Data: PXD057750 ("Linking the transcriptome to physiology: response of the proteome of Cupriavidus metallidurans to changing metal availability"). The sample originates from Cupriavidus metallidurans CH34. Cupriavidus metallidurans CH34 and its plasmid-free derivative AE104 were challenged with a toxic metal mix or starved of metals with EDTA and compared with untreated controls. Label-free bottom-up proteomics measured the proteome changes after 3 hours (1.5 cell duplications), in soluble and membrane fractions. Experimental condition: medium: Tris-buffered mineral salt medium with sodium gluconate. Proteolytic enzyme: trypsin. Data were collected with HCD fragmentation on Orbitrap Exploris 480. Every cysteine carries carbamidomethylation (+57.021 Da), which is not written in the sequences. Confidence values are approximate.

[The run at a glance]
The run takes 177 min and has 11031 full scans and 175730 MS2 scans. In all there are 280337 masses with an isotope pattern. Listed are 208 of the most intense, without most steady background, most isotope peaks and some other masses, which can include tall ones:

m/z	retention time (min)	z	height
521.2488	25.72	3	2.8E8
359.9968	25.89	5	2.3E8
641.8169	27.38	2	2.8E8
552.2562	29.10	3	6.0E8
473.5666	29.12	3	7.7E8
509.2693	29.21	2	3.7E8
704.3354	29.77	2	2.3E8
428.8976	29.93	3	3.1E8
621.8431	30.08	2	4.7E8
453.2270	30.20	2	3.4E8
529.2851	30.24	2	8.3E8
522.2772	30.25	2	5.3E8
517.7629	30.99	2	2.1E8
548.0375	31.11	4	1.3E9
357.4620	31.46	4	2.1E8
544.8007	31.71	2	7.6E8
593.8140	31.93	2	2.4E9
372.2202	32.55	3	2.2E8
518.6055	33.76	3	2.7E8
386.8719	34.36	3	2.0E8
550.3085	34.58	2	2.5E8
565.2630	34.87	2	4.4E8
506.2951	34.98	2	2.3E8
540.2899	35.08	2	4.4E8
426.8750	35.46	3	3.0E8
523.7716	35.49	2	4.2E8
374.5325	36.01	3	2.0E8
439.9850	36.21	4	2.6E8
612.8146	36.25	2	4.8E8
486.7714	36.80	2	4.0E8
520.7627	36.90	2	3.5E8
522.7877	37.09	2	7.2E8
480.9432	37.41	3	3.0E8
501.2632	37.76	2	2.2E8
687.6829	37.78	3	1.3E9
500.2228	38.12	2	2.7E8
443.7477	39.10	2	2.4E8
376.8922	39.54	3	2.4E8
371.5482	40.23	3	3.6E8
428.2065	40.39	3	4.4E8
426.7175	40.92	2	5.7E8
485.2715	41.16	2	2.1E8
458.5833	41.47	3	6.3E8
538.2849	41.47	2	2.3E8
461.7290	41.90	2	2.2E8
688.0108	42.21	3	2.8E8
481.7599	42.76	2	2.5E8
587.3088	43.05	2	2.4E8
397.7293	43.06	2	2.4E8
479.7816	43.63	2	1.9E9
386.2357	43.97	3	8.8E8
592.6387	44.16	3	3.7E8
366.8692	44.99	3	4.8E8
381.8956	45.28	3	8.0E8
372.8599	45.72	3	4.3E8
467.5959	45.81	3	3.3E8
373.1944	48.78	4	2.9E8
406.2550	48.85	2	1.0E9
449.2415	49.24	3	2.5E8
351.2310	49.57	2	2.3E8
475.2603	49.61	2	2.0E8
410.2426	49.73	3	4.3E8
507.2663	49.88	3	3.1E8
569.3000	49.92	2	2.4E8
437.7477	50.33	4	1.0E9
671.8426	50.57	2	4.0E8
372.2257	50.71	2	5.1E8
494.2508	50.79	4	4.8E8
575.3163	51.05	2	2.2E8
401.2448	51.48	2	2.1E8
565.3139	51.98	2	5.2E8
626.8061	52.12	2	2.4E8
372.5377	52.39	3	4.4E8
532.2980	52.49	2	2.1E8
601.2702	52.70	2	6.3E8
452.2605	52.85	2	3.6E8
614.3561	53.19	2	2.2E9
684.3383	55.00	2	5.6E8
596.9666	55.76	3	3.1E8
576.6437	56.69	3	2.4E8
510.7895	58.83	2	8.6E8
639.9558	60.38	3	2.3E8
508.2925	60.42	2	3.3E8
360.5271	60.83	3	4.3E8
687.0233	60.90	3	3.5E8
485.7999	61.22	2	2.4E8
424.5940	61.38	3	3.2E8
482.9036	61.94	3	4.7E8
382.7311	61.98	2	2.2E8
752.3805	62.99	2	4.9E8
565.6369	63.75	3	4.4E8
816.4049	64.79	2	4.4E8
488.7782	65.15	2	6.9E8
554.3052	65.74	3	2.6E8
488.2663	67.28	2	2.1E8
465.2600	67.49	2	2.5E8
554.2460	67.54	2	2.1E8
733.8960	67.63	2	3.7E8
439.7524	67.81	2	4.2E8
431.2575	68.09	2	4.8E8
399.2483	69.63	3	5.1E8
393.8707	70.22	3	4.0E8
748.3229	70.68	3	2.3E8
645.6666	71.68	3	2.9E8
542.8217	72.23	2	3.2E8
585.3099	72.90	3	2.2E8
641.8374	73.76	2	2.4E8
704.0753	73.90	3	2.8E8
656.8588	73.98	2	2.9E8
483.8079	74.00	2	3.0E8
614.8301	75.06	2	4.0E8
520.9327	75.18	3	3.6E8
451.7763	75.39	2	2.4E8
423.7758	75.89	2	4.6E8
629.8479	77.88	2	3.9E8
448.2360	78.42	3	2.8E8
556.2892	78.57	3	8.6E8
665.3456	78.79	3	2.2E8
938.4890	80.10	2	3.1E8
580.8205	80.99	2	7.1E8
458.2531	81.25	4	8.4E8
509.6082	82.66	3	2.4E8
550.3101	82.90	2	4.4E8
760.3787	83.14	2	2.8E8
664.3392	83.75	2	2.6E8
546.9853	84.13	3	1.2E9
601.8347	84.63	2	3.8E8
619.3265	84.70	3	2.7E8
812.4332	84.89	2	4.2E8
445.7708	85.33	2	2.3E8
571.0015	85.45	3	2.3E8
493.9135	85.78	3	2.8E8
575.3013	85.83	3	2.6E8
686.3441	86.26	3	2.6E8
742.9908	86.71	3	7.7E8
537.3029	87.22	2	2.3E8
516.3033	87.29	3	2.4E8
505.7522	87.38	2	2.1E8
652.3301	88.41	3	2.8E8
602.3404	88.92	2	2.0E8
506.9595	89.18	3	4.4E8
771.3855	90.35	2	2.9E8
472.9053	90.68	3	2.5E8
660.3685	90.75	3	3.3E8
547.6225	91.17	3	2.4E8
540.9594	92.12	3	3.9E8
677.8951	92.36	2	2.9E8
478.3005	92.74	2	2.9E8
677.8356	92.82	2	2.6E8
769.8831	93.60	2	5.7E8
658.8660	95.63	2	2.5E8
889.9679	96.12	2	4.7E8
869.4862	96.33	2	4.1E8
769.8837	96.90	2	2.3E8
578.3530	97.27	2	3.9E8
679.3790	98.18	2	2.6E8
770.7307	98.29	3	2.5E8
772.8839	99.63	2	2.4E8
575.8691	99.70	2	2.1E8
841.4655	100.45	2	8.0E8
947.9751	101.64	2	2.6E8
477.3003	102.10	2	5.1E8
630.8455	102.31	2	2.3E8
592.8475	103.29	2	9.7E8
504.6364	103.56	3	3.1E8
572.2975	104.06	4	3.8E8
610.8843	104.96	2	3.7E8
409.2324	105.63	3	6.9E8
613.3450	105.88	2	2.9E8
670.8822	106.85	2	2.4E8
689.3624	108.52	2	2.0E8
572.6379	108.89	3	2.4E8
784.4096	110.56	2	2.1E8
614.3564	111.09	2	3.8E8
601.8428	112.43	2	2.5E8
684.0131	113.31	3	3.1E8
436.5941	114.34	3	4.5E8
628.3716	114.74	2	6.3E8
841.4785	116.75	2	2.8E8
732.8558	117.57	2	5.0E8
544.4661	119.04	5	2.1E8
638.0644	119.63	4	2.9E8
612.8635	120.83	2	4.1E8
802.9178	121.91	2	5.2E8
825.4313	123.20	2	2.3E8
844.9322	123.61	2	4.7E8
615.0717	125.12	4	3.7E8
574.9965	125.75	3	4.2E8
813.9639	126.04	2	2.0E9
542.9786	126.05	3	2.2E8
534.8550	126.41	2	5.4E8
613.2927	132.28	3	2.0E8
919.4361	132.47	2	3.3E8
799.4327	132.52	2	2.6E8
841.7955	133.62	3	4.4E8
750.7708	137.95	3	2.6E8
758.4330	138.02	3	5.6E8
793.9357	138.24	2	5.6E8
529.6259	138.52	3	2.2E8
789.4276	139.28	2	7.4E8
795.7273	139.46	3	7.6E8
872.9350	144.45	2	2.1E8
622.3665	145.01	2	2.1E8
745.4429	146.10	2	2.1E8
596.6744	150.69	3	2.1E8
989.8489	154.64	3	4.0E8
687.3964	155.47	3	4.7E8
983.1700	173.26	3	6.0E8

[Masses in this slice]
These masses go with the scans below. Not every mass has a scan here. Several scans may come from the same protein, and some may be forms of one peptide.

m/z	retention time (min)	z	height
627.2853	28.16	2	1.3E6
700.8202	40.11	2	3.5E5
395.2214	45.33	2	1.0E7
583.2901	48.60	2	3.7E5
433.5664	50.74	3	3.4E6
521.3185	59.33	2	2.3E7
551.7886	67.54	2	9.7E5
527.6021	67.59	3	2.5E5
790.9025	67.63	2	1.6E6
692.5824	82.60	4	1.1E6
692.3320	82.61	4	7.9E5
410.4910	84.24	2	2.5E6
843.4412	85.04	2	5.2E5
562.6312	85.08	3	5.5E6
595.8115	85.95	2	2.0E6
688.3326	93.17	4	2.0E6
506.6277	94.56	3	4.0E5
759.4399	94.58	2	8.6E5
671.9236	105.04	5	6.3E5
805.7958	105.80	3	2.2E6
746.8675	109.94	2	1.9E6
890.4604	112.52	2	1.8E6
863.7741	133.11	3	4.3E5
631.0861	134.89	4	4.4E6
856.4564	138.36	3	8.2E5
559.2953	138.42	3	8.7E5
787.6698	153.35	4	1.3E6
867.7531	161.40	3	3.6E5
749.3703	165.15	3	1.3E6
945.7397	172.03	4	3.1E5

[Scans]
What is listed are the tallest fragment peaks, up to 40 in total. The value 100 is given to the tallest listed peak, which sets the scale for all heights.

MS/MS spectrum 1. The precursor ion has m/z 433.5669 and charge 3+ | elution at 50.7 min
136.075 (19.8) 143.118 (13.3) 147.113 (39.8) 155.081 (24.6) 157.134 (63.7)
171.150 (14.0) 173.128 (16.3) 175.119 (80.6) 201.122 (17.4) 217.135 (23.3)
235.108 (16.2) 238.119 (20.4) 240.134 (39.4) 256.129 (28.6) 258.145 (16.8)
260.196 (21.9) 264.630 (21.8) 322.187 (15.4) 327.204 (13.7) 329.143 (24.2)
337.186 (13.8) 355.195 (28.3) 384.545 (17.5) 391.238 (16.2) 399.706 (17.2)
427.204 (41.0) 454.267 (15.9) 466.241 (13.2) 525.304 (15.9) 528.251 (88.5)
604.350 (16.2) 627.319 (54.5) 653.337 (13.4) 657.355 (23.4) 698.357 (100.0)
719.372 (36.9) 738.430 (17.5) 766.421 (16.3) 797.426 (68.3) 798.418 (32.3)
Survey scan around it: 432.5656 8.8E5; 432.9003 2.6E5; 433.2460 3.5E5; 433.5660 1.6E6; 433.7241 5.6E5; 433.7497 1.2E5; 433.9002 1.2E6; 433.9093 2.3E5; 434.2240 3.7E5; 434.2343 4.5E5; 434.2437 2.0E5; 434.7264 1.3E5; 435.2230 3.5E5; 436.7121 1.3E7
Possible sequences:
- FPGTVVAVTHDR (0.99)
Source protein: Energy-dependent translational throttle protein EttA (yjjK, Q1LID3)
Annotated peaks:
698.36 → y6
528.25 → y4
175.12 → y1
797.43 → y7
627.32 → y5
427.20 → y3
240.13 → internal GTV-H2O
256.13 → internal PGT
355.20 → internal PGTV
155.08 → internal PG
217.14 → a2
264.63 → y4++
238.12 → internal PGT-H2O
384.55 → y11+++
201.12 → internal TV
258.15 → internal GTV
173.13 → internal TV-CO
525.30 → internal PGTVVA
454.27 → internal PGTVV

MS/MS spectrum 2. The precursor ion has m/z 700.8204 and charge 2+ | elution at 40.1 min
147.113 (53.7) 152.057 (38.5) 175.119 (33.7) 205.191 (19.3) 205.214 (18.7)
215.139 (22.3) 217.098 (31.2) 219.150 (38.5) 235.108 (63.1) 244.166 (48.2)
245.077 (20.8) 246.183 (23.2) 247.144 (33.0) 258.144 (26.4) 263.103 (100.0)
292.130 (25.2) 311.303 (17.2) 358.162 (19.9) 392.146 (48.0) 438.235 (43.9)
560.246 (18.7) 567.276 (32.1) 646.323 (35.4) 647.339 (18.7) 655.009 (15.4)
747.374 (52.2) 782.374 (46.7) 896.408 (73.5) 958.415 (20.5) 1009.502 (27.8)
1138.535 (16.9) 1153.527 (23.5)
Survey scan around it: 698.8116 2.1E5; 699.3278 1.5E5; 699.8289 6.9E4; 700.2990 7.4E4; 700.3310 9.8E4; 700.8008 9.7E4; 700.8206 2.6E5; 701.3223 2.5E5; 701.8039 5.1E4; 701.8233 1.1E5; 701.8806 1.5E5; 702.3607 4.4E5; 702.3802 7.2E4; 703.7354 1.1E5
Possible sequences:
- FDELNSQEYQK (0.99)
Source protein: Energy-dependent translational throttle protein EttA (yjjK, Q1LID3)
Annotated peaks:
263.10 → b2
896.41 → y7
235.11 → a2
147.11 → y1
392.15 → b3
782.37 → y6
438.24 → y3
567.28 → y4
1009.50 → y8
258.14 → y2-NH3
292.13 → internal YQ
245.08 → internal DE
358.16 → internal DEL
1138.54 → y9

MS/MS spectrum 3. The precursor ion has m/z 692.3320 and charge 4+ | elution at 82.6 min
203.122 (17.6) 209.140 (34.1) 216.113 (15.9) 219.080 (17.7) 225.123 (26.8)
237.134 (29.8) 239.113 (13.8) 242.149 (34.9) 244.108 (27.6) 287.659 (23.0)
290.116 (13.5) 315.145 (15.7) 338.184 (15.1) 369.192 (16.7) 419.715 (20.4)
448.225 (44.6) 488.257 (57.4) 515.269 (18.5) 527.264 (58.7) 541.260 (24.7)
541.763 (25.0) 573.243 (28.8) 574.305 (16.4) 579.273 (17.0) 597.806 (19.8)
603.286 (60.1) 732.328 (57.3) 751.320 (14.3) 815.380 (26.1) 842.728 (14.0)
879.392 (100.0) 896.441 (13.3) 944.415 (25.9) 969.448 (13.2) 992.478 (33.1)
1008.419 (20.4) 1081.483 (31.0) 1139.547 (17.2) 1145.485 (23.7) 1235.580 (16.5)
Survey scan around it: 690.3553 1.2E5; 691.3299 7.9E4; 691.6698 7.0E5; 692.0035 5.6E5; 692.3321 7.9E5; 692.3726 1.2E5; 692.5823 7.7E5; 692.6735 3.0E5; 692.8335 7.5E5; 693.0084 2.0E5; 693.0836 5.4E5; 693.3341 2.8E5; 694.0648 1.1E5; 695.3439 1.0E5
Possible sequences:
- IQGWAATTHTALEIQHEQGDWM(+15.99)AR (0.90)
Source protein: Peptidase M20 dimerisation domain-containing protein (Rmet_4890, Q1LDM4)
Annotated peaks:
879.39 → y7
242.15 → b2
1081.48 → y9-CH4SO
573.24 → y9++
225.12 → b2-NH3
815.38 → y7-CH4SO
1145.49 → y9
1008.42 → y8
515.27 → y4-CH4SO
579.27 → y4
315.15 → internal GWA
751.32 → y6
969.45 → y16++

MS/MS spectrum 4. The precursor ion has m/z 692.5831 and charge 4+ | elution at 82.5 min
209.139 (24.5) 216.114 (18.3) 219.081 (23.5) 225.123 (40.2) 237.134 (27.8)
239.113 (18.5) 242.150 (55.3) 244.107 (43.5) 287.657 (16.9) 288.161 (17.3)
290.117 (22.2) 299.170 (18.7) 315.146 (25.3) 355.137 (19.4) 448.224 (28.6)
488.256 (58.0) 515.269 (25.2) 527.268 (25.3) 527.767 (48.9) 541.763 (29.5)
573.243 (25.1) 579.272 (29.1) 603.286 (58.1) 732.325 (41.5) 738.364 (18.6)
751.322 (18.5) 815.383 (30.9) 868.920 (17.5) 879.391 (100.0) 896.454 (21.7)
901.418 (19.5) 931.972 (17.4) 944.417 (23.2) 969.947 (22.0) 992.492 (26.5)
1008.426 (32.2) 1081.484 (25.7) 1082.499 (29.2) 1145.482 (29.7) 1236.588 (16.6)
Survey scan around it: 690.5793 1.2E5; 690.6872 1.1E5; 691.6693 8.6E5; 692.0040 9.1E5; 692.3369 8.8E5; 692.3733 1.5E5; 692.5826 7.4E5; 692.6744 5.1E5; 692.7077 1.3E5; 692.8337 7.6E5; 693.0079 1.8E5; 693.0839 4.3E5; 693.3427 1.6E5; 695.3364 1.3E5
Possible sequences:
- IQGWAATTHTALEIQHEQGDWM(+15.99)AR via the M+1 peak (0.65)
- IQGWAATTHTALEIQHEQGDW(+15.99)MAR via the M+1 peak (0.20)
Source protein: Peptidase M20 dimerisation domain-containing protein (Rmet_4890, Q1LDM4)
Annotated peaks under the best match:
879.39 → y7
242.15 → b2
225.12 → b2-NH3
1008.43 → y8
815.38 → y7-CH4SO
1145.48 → y9
579.27 → y4
1081.48 → y9-CH4SO
315.15 → internal GWA
573.24 → y9++
299.17 → b3
751.32 → y6

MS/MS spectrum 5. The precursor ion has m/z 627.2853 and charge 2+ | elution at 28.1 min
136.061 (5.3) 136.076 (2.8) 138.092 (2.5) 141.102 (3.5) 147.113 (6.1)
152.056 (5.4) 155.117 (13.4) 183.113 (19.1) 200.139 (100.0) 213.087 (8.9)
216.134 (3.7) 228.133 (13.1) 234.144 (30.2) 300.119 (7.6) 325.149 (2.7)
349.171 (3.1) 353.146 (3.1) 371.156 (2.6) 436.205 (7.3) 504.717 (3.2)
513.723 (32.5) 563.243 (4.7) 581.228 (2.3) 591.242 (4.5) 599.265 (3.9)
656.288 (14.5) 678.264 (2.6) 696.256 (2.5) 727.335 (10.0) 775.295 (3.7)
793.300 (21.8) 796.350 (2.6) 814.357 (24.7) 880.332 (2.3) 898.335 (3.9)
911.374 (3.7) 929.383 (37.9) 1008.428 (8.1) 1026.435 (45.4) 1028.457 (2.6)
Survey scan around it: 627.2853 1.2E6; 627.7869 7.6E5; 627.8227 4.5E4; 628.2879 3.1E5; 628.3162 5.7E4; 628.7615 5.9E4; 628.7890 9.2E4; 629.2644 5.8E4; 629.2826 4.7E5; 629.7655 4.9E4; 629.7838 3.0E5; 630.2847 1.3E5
Possible sequences: no reliable match

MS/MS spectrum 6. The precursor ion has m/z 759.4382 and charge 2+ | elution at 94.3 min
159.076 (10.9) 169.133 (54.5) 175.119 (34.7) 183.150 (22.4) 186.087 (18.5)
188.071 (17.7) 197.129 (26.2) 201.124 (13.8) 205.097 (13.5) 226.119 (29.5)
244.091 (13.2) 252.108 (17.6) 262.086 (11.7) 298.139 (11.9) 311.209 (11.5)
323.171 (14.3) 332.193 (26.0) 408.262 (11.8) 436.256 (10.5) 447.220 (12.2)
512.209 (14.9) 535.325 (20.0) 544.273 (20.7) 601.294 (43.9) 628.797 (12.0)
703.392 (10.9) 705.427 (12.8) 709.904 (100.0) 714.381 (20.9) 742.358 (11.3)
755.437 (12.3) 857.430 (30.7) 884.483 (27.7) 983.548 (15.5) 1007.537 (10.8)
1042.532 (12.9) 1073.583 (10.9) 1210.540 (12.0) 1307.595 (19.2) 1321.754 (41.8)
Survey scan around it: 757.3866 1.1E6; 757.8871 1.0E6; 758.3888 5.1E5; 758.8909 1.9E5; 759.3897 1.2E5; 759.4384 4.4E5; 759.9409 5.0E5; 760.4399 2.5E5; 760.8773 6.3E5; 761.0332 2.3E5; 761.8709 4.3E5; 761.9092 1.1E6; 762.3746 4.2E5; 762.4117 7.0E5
Possible sequences:
- VPPGAIVGIIGPN(+0.98)GAGK (0.98)
Source protein: Energy-dependent translational throttle protein EttA (yjjK, Q1LID3)
Annotated peaks:
709.90 → y16++
169.13 → a2
601.29 → y7
1321.75 → y15
226.12 → internal PGA
884.48 → y10
197.13 → b2
332.19 → y4
714.38 → y8
544.27 → y6
535.33 → b6
186.09 → internal GAG
983.55 → y11
323.17 → internal PPGA
244.09 → internal N(+0.98)GA
447.22 → y5
436.26 → internal PPGAI

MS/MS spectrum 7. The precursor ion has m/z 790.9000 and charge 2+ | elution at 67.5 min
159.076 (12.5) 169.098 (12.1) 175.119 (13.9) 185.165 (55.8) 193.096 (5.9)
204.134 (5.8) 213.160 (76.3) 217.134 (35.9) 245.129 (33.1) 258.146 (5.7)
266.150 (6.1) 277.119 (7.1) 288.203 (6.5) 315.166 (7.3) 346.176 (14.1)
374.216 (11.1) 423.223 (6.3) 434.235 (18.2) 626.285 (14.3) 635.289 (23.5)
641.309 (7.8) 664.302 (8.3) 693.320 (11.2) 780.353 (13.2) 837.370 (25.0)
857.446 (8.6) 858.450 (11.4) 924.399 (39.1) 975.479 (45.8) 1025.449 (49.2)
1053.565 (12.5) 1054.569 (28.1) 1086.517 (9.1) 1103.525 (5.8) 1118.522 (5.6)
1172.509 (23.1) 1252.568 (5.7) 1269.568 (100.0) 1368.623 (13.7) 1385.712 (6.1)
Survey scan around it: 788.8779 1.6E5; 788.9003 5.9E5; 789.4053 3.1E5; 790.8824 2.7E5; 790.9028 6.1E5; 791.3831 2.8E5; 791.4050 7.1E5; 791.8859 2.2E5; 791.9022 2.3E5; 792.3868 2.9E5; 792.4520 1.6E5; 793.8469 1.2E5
Possible sequences:
- VIVPFTSGSGSDTSAR (0.99)
Source protein: Extra-cytoplasmic solute receptor protein (bug, Q1LCA8)
Annotated peaks:
1269.57 → y13
213.16 → b2
185.17 → a2
1025.45 → y11
924.40 → y10
217.13 → internal PF-CO
245.13 → internal PF
837.37 → y9
635.29 → y13++
1172.51 → y12
434.24 → y4
626.29 → y13-H2O++
346.18 → internal PFT
175.12 → y1
1368.62 → y14
780.35 → y8
159.08 → internal SA
693.32 → y7

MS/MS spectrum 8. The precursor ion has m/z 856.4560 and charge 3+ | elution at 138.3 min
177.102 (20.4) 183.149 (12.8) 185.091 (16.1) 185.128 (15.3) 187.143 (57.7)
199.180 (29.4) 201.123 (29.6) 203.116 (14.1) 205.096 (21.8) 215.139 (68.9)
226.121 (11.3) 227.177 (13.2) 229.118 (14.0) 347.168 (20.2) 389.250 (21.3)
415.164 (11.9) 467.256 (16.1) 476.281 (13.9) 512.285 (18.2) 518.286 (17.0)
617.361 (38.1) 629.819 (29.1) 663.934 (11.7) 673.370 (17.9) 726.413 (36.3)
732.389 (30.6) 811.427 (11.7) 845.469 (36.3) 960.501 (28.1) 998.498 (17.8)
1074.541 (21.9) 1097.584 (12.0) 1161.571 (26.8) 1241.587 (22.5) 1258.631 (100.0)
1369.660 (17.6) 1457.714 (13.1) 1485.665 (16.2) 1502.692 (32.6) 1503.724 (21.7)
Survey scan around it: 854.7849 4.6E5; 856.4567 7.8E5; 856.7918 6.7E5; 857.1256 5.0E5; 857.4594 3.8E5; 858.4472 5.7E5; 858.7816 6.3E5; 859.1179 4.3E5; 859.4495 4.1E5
Possible sequences:
- TLIAGGNVLLLDEPSNDLDVETLR (0.99)
Source protein: Energy-dependent translational throttle protein EttA (yjjK, Q1LID3)
Annotated peaks:
1258.63 → y11
215.14 → b2
187.14 → a2
617.36 → y5
726.41 → b8
845.47 → y7
1502.69 → y13
732.39 → y6
201.12 → internal LD-CO
199.18 → internal LI-CO
629.82 → y11++
960.50 → y8
1161.57 → y10
1241.59 → y11-NH3
1074.54 → y9
389.25 → y3
1369.66 → y12-H2O
1485.67 → y13-NH3
185.09 → internal PS
185.13 → internal IA
229.12 → internal LD
227.18 → internal LI

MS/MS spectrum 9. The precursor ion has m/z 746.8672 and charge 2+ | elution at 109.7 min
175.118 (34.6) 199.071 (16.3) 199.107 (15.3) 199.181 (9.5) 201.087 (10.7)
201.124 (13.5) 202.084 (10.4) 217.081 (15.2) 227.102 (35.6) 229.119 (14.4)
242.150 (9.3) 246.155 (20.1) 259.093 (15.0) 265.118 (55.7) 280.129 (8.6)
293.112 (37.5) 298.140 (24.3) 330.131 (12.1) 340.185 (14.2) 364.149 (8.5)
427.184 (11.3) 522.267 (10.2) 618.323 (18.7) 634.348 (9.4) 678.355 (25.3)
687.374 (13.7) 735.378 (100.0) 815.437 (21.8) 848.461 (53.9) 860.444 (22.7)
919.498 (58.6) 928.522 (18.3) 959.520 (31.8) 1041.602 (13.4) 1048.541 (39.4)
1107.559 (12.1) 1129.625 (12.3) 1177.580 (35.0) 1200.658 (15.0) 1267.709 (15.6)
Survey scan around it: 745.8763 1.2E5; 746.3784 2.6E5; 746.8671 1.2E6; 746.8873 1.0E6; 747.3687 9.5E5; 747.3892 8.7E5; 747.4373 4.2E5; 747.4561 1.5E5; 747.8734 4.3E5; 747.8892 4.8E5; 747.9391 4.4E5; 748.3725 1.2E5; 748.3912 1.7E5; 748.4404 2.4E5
Possible sequences:
- ESVEEALGGVFEAR (0.99)
Source protein: Energy-dependent translational throttle protein EttA (yjjK, Q1LID3)
Annotated peaks:
735.38 → y7
919.50 → y9
848.46 → y8
1048.54 → y10
1177.58 → y11
175.12 → y1
678.36 → y6
298.14 → b3-H2O
246.16 → y2
199.07 → b2-H2O
217.08 → b2
259.09 → internal EE
229.12 → internal VE
201.12 → internal VE-CO
330.13 → internal EEA
427.18 → b4-H2O
201.09 → internal EA
522.27 → y4
242.15 → internal ALG
Further peaks fit a co-eluting peptide: YEAGIVLEGWEVK, charge 2, m/z 746.89; its peaks: b2 293.11, b3 364.15, y5 618.32, y7 860.44, y8 959.52, y10 1129.63, y11 1200.66

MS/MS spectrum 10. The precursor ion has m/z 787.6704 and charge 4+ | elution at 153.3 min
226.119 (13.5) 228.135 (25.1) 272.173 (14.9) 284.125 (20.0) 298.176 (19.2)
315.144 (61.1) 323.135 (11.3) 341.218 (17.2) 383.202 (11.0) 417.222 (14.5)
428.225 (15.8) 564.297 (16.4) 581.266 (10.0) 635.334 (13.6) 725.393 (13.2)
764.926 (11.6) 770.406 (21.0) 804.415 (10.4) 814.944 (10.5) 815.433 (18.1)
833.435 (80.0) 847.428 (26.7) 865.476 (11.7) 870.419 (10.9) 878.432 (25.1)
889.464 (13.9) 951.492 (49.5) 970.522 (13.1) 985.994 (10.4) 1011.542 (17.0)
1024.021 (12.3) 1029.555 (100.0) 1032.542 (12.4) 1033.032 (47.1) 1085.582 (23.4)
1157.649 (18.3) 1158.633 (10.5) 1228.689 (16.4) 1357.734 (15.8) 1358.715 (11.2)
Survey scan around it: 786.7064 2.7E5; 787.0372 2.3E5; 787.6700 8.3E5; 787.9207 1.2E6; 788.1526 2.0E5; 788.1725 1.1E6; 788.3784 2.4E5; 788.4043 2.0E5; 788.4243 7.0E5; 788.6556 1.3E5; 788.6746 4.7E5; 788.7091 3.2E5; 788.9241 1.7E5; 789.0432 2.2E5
Possible sequences:
- GAWLTTLLNIYGDTTGLEAKPVPTAGSTTAK (0.90)
Source protein: Peptidase M20 dimerisation domain-containing protein (Rmet_4890, Q1LDM4)
Annotated peaks:
1029.56 → y11
833.44 → y9
315.14 → b3
951.49 → y20++
1033.03 → y21++
228.14 → internal LN
298.18 → internal VPT
1157.65 → y12
341.22 → internal LLN
1011.54 → y11-H2O
1228.69 → y13
564.30 → y6
428.23 → b4
1357.73 → y14
417.22 → y9++
635.33 → y7
725.39 → b7-H2O
1024.02 → y21-H2O++
865.48 → y18++
814.94 → y17++

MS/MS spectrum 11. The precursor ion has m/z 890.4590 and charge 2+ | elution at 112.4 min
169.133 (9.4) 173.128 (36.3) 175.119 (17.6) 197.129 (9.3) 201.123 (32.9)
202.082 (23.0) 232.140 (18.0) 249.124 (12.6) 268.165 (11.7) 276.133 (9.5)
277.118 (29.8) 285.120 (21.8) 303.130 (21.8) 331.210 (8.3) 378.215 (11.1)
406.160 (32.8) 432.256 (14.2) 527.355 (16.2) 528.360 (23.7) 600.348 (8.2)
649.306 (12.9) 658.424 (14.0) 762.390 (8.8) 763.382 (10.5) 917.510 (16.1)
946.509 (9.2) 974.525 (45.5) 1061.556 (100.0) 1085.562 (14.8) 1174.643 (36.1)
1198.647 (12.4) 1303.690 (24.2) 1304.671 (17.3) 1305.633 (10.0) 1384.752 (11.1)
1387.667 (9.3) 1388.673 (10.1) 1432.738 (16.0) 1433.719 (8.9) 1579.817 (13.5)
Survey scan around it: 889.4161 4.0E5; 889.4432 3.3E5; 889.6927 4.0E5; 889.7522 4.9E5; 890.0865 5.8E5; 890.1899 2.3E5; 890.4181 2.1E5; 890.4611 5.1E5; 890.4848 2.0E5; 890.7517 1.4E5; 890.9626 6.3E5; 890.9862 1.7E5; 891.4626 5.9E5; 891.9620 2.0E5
Possible sequences:
- TVFEEISGGSDILTVGR (0.99)
Source protein: Energy-dependent translational throttle protein EttA (yjjK, Q1LID3)
Annotated peaks:
1061.56 → y11
974.53 → y10
173.13 → a2
1174.64 → y12
201.12 → b2
406.16 → internal FEE
277.12 → internal FE
1303.69 → y13
202.08 → internal SGG
232.14 → y2
175.12 → y1
917.51 → y9
1432.74 → y14
432.26 → y4
658.42 → y6
1579.82 → y15
249.12 → internal FE-CO
331.21 → y3

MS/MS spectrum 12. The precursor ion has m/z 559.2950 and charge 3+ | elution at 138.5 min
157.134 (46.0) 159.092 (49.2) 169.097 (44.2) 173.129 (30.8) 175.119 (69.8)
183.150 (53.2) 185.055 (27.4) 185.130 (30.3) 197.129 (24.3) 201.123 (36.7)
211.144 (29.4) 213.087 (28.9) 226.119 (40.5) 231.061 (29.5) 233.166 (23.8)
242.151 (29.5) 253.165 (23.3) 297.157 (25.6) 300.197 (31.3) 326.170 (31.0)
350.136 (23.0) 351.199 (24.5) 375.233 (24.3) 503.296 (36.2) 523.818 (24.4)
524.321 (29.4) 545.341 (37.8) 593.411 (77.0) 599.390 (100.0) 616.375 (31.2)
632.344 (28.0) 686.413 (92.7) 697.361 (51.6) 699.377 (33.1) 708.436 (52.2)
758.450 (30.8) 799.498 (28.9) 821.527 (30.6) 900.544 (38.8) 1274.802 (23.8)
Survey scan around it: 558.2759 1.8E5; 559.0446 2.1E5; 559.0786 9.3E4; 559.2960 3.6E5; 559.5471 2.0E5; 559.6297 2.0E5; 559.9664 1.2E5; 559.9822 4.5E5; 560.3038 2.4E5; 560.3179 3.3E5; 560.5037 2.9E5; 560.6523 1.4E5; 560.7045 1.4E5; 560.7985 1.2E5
Possible sequences:
- DDFMGPLTISPTLIR (0.90)
Source protein: Peptidase M20 dimerisation domain-containing protein (Rmet_4890, Q1LDM4)
Annotated peaks:
599.39 → y5
686.41 → y6
175.12 → y1
900.54 → y8
300.20 → y5++
231.06 → b2
799.50 → y7
350.14 → a3
Further peaks fit a co-eluting peptide: KVGWDLYSLLQISR, charge 3, m/z 559.98; its peaks: y3 375.23, y4 503.30, y5 616.38, b6 699.38

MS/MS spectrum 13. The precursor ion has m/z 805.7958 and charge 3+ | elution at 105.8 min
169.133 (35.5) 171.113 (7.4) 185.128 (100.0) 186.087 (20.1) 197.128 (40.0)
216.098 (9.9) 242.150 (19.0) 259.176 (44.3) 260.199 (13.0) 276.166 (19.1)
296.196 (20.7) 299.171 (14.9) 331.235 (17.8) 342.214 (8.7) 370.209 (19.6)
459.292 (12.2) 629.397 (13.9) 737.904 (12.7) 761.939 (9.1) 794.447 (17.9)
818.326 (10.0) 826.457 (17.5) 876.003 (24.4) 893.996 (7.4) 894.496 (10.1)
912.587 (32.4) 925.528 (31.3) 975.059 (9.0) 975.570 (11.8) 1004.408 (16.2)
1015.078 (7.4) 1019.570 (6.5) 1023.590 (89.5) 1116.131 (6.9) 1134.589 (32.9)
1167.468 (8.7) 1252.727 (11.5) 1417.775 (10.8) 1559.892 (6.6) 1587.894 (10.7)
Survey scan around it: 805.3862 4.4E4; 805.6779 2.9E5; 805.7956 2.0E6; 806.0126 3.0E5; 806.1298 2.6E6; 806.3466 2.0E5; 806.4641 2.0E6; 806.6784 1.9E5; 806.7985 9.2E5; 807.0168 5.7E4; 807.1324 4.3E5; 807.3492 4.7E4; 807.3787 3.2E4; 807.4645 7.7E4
Possible sequences:
- ALGQPVVVENRPGAN(+0.98)GLIGIQALK (0.90)
Source protein: Extra-cytoplasmic solute receptor protein (bug, Q1LCA8)
Annotated peaks:
185.13 → b2
1023.59 → y20++
197.13 → internal PV
169.13 → internal PV-CO
912.59 → y9
925.53 → y18++
876.00 → y17++
296.20 → internal PVV
186.09 → internal GQ
370.21 → b4
242.15 → b3
331.24 → y3
826.46 → y16++
299.17 → internal LGQ
629.40 → y6
260.20 → y2
459.29 → y4
1252.73 → y13
894.50 → b18++ iso1
761.94 → y15++
975.06 → y19++
342.21 → a4
171.11 → internal LG
1015.08 → y20-NH3++
894.00 → b18++
1116.13 → y22++

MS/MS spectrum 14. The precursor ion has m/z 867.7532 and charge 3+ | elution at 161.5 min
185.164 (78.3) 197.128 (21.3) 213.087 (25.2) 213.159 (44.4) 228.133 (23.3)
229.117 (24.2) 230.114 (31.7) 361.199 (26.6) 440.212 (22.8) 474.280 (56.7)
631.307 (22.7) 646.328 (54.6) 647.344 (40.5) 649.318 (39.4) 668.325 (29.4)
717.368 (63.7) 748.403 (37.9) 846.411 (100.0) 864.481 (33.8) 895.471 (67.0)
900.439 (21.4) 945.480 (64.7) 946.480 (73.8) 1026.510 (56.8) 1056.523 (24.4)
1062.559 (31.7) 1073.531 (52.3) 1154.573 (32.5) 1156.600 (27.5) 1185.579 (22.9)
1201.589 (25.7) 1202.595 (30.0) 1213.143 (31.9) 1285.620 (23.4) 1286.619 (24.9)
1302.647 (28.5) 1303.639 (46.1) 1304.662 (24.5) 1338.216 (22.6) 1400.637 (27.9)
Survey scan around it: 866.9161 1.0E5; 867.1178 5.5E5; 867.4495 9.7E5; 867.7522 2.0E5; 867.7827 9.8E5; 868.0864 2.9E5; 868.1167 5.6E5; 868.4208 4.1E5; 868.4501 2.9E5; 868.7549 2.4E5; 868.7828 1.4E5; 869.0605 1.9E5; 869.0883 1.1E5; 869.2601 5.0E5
Possible sequences:
- EYKEVPDLNLDMQMFTEMLVR (0.90)
Source protein: Peptidase M20 dimerisation domain-containing protein (Rmet_4890, Q1LDM4)
Annotated peaks:
895.47 → y7
1026.51 → y8
649.32 → b5
748.40 → y6
1154.57 → y9
668.33 → internal PDLNLD
1400.64 → y11
1286.62 → y10 iso1
1285.62 → y10
440.21 → internal PDLN
631.31 → b5-H2O

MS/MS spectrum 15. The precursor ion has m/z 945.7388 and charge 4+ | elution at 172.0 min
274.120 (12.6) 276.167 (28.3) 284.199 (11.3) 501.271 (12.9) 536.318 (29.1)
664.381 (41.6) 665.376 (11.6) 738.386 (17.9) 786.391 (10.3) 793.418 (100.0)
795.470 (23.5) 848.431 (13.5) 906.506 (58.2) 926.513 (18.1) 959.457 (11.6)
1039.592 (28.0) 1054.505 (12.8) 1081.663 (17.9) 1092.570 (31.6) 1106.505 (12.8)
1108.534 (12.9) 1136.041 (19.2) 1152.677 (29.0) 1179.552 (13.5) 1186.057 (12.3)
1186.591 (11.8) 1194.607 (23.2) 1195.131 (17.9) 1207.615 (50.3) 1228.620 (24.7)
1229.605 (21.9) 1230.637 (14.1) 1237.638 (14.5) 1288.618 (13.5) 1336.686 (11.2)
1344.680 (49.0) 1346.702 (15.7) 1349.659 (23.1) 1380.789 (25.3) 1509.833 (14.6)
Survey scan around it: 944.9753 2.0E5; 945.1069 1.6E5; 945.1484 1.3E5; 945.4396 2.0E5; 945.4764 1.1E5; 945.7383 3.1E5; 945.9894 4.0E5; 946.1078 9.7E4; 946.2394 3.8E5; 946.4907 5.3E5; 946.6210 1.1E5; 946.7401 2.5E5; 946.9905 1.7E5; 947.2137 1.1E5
Possible sequences:
- LLLSRPDMLLLDEPTNHLDAESVDWLEQFLTR (0.90)
Source protein: Energy-dependent translational throttle protein EttA (yjjK, Q1LID3)
Annotated peaks:
793.42 → y6
906.51 → y7
1207.62 → y9
1344.68 → b24++
664.38 → y5
1092.57 → y8
536.32 → y4
1152.68 → b10
276.17 → y2
1039.59 → b9
1380.79 → b12
1228.62 → b22-H2O++
795.47 → b7
1136.04 → y19++
926.51 → b8
1509.83 → b13
1237.64 → b22++

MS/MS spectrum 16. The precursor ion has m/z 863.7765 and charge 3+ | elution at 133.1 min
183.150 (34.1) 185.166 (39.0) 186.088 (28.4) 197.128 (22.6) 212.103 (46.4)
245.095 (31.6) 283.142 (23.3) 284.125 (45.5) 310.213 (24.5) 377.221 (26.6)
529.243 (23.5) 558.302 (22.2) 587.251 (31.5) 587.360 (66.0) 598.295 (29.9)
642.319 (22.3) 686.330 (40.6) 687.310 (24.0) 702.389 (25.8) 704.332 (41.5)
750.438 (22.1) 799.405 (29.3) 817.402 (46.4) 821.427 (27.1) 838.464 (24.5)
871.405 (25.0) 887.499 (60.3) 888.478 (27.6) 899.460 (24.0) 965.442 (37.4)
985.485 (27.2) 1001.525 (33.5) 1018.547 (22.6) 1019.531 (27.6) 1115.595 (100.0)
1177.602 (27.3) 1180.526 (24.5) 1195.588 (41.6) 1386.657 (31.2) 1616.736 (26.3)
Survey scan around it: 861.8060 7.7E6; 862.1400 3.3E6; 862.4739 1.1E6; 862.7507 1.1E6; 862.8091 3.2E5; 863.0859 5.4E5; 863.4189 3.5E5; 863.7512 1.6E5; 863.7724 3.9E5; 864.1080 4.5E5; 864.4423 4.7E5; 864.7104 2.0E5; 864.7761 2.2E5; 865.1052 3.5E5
Possible sequences:
- NAPADGYTVLLASNSPMSVNPIVMK (0.90)
Source protein: Extra-cytoplasmic solute receptor protein (bug, Q1LCA8)
Annotated peaks:
1115.60 → b11
587.36 → y5
887.50 → y8
284.13 → internal PAD
1001.53 → y9-NH3
1386.66 → y13-NH3
186.09 → b2
377.22 → y3
871.41 → b9-H2O
310.21 → internal PIV
529.24 → internal PMSVN
283.14 → b3
1018.55 → y9
558.30 → y10++

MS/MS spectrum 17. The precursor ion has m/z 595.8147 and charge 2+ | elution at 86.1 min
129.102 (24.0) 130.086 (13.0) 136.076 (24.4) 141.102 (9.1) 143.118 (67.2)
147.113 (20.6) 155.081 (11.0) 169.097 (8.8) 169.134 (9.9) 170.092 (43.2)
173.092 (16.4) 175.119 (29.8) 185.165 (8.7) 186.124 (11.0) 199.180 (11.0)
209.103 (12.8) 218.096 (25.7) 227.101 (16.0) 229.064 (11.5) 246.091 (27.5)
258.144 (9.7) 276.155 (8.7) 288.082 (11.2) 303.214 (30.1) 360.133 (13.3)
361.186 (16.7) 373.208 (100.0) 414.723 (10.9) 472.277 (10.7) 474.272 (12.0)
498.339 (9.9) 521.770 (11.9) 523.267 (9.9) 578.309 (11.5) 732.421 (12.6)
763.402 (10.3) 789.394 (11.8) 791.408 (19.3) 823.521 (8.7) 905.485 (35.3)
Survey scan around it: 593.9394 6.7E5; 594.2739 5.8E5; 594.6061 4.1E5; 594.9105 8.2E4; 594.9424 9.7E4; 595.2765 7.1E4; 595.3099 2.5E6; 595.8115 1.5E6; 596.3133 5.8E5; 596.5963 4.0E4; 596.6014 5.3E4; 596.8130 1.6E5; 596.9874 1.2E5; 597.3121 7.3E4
Possible sequences:
- NMNVFLVPEK (0.99)
Source protein: Extra-cytoplasmic solute receptor protein (bug, Q1LCA8)
Annotated peaks:
373.21 → y3
246.09 → b2
218.10 → a2
129.10 → y1-H2O
147.11 → y1
361.19 → internal NVF
360.13 → b3
130.09 → y1-NH3
732.42 → y6
474.27 → internal NVFL
229.06 → b2-NH3
472.28 → y4
258.14 → y2-H2O
276.16 → y2

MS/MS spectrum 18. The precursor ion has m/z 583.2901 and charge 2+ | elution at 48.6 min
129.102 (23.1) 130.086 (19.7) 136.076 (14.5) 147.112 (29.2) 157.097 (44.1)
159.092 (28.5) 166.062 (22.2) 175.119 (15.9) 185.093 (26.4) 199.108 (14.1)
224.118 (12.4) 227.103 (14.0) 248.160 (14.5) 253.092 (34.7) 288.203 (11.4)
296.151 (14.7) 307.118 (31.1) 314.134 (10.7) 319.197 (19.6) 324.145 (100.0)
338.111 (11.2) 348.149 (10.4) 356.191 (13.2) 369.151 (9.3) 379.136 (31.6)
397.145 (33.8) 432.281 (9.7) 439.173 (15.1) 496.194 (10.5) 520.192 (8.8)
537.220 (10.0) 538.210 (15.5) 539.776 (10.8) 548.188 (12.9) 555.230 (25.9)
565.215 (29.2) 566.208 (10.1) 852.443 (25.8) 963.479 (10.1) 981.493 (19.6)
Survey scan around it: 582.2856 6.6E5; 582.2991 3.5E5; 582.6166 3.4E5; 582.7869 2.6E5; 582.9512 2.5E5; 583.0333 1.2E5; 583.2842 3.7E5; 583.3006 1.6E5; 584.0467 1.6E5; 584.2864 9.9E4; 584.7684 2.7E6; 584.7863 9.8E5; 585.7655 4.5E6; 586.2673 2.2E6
Possible sequences:
- SPESDAFLATK (0.99)
Source protein: Extra-cytoplasmic solute receptor protein (bug, Q1LCA8)
Annotated peaks:
157.10 → a2
147.11 → y1
185.09 → b2
852.44 → y8
129.10 → y1-H2O
130.09 → y1-NH3
319.20 → y3
981.49 → y9
248.16 → y2
539.78 → y10++
314.13 → b3
963.48 → y9-H2O
432.28 → y4

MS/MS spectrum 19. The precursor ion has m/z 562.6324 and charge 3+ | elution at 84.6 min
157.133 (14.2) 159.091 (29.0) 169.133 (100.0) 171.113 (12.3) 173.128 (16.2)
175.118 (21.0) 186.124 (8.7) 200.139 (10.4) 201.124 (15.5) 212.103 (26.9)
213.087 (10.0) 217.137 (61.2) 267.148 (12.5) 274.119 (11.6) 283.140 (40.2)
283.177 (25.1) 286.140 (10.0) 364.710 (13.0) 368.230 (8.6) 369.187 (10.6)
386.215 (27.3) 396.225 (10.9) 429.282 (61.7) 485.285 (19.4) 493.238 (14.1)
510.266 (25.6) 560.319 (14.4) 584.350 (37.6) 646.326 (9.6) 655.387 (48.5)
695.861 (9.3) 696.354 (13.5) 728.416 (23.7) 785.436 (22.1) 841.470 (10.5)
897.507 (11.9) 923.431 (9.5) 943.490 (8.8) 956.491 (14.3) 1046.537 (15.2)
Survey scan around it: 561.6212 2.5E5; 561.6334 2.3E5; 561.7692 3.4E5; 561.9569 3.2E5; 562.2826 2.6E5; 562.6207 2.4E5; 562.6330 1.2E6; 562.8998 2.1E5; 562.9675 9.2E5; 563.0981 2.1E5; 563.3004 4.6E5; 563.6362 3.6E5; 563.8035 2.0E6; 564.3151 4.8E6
Possible sequences:
- LMPNAINFGPAMPGKK (0.90)
Source protein: Peptidase M20 dimerisation domain-containing protein (Rmet_4890, Q1LDM4)
Annotated peaks:
429.28 → y4
217.14 → a2
283.14 → internal PNA
510.27 → internal PNAIN
283.18 → internal PGK
728.42 → y7
785.44 → y8
1046.54 → y10
560.32 → y5
364.71 → y7++
396.23 → internal PNAI

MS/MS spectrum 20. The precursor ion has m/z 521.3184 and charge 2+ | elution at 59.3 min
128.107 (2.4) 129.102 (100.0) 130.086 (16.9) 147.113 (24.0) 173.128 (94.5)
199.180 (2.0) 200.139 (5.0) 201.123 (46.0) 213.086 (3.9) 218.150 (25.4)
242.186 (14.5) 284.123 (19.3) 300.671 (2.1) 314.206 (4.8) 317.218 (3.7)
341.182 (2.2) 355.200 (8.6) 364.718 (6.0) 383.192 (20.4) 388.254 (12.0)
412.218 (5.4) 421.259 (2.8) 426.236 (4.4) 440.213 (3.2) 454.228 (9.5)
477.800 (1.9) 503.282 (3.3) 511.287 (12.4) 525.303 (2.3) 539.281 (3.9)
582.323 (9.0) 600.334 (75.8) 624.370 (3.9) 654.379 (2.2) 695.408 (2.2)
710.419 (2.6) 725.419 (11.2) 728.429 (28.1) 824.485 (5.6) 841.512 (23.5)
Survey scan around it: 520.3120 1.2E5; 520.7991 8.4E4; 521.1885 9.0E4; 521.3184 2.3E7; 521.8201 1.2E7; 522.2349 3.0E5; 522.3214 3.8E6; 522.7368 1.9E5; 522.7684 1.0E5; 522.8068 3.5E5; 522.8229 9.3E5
Possible sequences:
- SINGLVLPTK (0.40)
Source protein: Phosphonates import ATP-binding protein PhnC 2 (phnC2, Q1LJ08), if the peptide is right
Annotated peaks:
129.10 → y1-H2O
173.13 → a2
201.12 → b2
147.11 → y1
841.51 → y8
130.09 → y1-NH3
824.49 → y8-NH3
421.26 → y8++
477.80 → y9++

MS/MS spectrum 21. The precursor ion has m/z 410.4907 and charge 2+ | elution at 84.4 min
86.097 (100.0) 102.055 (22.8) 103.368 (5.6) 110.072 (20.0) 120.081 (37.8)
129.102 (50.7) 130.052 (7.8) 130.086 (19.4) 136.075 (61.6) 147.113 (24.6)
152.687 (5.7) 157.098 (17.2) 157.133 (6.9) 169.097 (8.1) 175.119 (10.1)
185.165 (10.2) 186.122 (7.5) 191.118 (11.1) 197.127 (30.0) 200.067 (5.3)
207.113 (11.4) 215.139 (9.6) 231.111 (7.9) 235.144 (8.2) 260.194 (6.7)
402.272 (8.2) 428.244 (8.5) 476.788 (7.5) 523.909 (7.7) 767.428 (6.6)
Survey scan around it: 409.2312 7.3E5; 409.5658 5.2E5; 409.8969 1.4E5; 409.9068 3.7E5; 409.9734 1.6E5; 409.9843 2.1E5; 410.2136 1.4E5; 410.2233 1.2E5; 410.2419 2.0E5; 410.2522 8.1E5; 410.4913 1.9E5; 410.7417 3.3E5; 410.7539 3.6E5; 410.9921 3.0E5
Possible sequences: no reliable match

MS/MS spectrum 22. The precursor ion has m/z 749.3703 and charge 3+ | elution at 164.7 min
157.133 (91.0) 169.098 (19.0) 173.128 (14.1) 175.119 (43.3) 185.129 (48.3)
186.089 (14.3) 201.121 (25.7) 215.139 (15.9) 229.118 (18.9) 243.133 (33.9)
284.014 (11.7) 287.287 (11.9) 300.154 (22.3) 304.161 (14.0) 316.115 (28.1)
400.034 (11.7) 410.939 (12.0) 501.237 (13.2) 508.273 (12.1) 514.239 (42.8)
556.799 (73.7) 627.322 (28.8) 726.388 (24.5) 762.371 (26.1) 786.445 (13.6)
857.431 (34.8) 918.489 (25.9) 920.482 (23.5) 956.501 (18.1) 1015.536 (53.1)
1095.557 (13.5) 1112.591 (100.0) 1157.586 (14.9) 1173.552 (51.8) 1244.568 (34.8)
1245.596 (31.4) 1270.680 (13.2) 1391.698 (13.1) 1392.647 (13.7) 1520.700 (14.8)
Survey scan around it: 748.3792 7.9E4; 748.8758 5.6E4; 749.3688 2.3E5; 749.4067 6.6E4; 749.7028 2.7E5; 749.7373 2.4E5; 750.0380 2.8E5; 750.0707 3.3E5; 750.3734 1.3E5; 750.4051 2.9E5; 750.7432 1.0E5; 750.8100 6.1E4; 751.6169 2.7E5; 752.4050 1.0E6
Possible sequences:
- ALEDALLEFAGCVMVISHDR (0.90)
Source protein: Energy-dependent translational throttle protein EttA (yjjK, Q1LID3)
Annotated peaks:
157.13 → a2
1173.55 → y10
185.13 → b2
175.12 → y1
514.24 → y4
857.43 → y7
627.32 → y5
316.12 → internal EDA
726.39 → y6
300.15 → internal DAL
956.50 → y8
1520.70 → b14

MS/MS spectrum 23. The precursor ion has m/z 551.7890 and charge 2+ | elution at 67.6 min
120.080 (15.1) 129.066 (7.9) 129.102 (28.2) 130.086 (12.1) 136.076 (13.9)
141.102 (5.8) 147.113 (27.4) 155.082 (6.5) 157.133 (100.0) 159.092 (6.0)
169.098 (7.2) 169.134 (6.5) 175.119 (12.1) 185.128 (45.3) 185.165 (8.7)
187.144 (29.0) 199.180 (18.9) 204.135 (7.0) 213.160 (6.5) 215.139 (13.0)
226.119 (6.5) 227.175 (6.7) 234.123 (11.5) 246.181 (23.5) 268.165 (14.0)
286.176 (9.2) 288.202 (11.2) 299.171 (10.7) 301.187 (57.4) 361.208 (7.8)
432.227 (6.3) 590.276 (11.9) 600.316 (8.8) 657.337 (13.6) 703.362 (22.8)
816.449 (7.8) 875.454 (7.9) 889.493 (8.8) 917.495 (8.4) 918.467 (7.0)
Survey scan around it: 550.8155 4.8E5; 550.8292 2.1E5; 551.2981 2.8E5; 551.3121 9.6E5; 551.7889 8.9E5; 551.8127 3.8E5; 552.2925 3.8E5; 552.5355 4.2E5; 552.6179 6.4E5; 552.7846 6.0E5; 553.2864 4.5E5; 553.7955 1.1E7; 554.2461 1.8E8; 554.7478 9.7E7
Possible sequences:
- AINFGPAMPGK (0.99)
Source protein: Peptidase M20 dimerisation domain-containing protein (Rmet_4890, Q1LDM4)
Annotated peaks:
157.13 → a2
301.19 → y3
185.13 → b2
129.10 → y1-H2O
147.11 → y1
120.08 → Imm-F
657.34 → y7
130.09 → y1-NH3
299.17 → b3
600.32 → b6
169.10 → internal PA
204.14 → y2
226.12 → internal GPA
155.08 → internal GP
432.23 → y4
141.10 → internal PA-CO

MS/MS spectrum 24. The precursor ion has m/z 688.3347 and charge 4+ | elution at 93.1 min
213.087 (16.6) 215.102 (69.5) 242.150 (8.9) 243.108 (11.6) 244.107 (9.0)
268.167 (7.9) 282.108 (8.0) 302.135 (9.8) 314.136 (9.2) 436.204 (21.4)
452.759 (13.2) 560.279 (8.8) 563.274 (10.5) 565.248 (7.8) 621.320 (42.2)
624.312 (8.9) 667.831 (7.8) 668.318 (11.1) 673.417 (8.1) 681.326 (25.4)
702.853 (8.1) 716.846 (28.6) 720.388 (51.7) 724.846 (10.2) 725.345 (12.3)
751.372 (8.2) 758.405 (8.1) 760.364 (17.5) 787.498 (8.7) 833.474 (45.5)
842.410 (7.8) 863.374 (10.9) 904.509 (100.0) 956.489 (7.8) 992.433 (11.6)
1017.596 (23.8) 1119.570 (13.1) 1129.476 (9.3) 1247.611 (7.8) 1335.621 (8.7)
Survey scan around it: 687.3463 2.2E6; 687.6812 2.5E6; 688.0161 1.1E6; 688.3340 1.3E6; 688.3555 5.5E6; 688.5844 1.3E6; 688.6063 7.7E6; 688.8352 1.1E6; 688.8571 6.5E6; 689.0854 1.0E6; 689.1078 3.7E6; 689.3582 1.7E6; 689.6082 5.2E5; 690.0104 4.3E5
Against scan 3, this peptide measures about 15.99 Da lighter. The peaks in common include that scan's b2. Moved by the same mass, divided by the ion's charge: that scan's y4 to 563.27, y8 to 992.43, y9 to 1129.48, y9++ to 565.25.
Possible sequences:
- IQGWAATTHTALEIQHEQGDWMAR (0.90)
Source protein: Peptidase M20 dimerisation domain-containing protein (Rmet_4890, Q1LDM4)
Annotated peaks:
992.43 → y8
863.37 → y7
563.27 → y4
1129.48 → y9
242.15 → b2
565.25 → y9++
842.41 → y14++

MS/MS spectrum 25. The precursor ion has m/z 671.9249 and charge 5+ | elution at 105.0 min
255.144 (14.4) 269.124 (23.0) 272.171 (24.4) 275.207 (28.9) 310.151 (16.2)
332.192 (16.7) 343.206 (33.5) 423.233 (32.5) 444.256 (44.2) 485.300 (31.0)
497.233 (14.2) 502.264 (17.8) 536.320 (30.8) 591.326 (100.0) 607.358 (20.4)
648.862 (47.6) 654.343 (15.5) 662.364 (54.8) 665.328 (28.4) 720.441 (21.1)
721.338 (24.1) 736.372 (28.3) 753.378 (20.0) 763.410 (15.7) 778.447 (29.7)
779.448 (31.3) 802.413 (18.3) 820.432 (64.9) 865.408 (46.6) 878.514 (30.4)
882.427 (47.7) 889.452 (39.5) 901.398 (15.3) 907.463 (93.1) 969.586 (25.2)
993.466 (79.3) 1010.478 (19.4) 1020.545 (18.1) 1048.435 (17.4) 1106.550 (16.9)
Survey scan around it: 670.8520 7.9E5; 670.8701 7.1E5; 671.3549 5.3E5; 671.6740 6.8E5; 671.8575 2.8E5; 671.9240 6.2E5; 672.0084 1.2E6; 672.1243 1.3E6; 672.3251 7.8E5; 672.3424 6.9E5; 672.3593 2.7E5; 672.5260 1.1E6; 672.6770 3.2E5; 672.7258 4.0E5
Possible sequences:
- IATHILAFEGDSHVEFFPGNYQEYEADKK (0.90)
Source protein: Energy-dependent translational throttle protein EttA (yjjK, Q1LID3)
Annotated peaks:
993.47 → y8-NH3
882.43 → y7
865.41 → y7-NH3
423.23 → b4
536.32 → b5
275.21 → y2
721.34 → y12++
269.12 → internal PGN
720.44 → b7
753.38 → y6
1010.48 → y8
310.15 → internal ATH
497.23 → y8-NH3++
Further peaks fit a co-eluting peptide: APYGLYAEQLSGTAFTAPR, charge 3, m/z 671.67; its peaks: y2 272.17, y3 343.21, y4 444.26, b5 502.26, y5 591.33, y6 662.36, b6 665.33, b7 736.37, y7 763.41, y8 820.43, y9 907.46, y10 1020.55, b10 1106.55

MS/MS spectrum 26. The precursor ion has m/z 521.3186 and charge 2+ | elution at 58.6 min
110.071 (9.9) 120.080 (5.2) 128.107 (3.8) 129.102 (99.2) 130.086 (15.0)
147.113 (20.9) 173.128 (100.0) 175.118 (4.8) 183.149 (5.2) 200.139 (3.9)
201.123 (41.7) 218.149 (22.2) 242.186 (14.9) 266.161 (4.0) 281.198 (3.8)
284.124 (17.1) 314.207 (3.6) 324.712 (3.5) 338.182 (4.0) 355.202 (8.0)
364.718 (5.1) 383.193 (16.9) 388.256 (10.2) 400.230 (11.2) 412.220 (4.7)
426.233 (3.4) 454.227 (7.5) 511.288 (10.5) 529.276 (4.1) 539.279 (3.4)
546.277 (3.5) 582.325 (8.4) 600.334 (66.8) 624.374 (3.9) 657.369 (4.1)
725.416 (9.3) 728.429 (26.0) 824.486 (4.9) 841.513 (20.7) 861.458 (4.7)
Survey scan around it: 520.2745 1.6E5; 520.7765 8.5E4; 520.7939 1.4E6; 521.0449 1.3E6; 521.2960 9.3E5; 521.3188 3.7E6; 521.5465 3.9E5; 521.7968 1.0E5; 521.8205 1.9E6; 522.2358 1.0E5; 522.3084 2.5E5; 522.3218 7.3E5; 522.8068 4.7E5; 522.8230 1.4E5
Possible sequences: unassigned
Part of the spectrum fits: SLHKPILTVTEGFKEPQR, charge 4, m/z 520.79; its peaks: y1 175.12, b2 201.12, b3 338.18, y3 400.23, y4 529.28, y5 657.37, y7 861.46

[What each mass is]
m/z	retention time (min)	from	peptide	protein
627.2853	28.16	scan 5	unknown	-
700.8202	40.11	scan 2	FDELNSQEYQK	yjjK
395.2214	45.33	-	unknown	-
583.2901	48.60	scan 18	SPESDAFLATK	bug
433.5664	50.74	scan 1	FPGTVVAVTHDR	yjjK
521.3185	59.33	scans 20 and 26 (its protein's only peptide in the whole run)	SINGLVLPTK (only a guess)	phnC2, if the peptide is right (rests on one peptide)
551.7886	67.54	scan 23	AINFGPAMPGK	Peptidase M20 dimerisation domain-containing protein (Q1LDM4)
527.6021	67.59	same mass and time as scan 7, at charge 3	VIVPFTSGSGSDTSAR	bug
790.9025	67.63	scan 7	VIVPFTSGSGSDTSAR	bug
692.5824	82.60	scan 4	IQGWAATTHTALEIQHEQGDWM(+15.99)AR via the M+1 peak (site uncertain)	Peptidase M20 dimerisation domain-containing protein (Q1LDM4)
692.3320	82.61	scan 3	IQGWAATTHTALEIQHEQGDWM(+15.99)AR	Peptidase M20 dimerisation domain-containing protein (Q1LDM4)
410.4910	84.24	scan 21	unknown	-
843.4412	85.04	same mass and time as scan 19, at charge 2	LMPNAINFGPAMPGKK	Peptidase M20 dimerisation domain-containing protein (Q1LDM4)
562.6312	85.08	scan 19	LMPNAINFGPAMPGKK	Peptidase M20 dimerisation domain-containing protein (Q1LDM4)
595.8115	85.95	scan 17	NMNVFLVPEK	bug
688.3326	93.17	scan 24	IQGWAATTHTALEIQHEQGDWMAR	Peptidase M20 dimerisation domain-containing protein (Q1LDM4)
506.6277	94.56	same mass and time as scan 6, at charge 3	VPPGAIVGIIGPN(+0.98)GAGK	yjjK
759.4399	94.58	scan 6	VPPGAIVGIIGPN(+0.98)GAGK	yjjK
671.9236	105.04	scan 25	IATHILAFEGDSHVEFFPGNYQEYEADKK	yjjK
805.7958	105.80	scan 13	ALGQPVVVENRPGAN(+0.98)GLIGIQALK	bug
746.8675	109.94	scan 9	ESVEEALGGVFEAR	yjjK
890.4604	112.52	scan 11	TVFEEISGGSDILTVGR	yjjK
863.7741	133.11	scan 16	NAPADGYTVLLASNSPMSVNPIVMK	bug
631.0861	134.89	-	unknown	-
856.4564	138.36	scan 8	TLIAGGNVLLLDEPSNDLDVETLR	yjjK
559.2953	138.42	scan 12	DDFMGPLTISPTLIR	Peptidase M20 dimerisation domain-containing protein (Q1LDM4)
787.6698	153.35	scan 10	GAWLTTLLNIYGDTTGLEAKPVPTAGSTTAK	Peptidase M20 dimerisation domain-containing protein (Q1LDM4)
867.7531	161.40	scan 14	EYKEVPDLNLDMQMFTEMLVR	Peptidase M20 dimerisation domain-containing protein (Q1LDM4)
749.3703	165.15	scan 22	ALEDALLEFAGCVMVISHDR	yjjK
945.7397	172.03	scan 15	LLLSRPDMLLLDEPTNHLDAESVDWLEQFLTR	yjjK

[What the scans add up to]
- Scans 1, 2, 6, 8, 9, 11, 15, 22 and 25: 9 peptides of Energy-dependent translational throttle protein EttA (yjjK, Q1LID3). These scans cover residues 122-135, 210-253, 328-338, 380-396, 437-453, 492-535 and 541-569 of its 589 residues.
- Scans 3, 4, 10, 12, 14, 19, 23 and 24: 6 peptides of Peptidase M20 dimerisation domain-containing protein (Rmet_4890, Q1LDM4). These scans cover residues 425-439, 470-493, 497-543 and 551-571 of its 579 residues.
- Scans 7, 13, 16, 17 and 18: 5 peptides of Extra-cytoplasmic solute receptor protein (bug, Q1LCA8). These scans cover residues 35-50, 59-107, 126-135 and 278-288 of its 323 residues.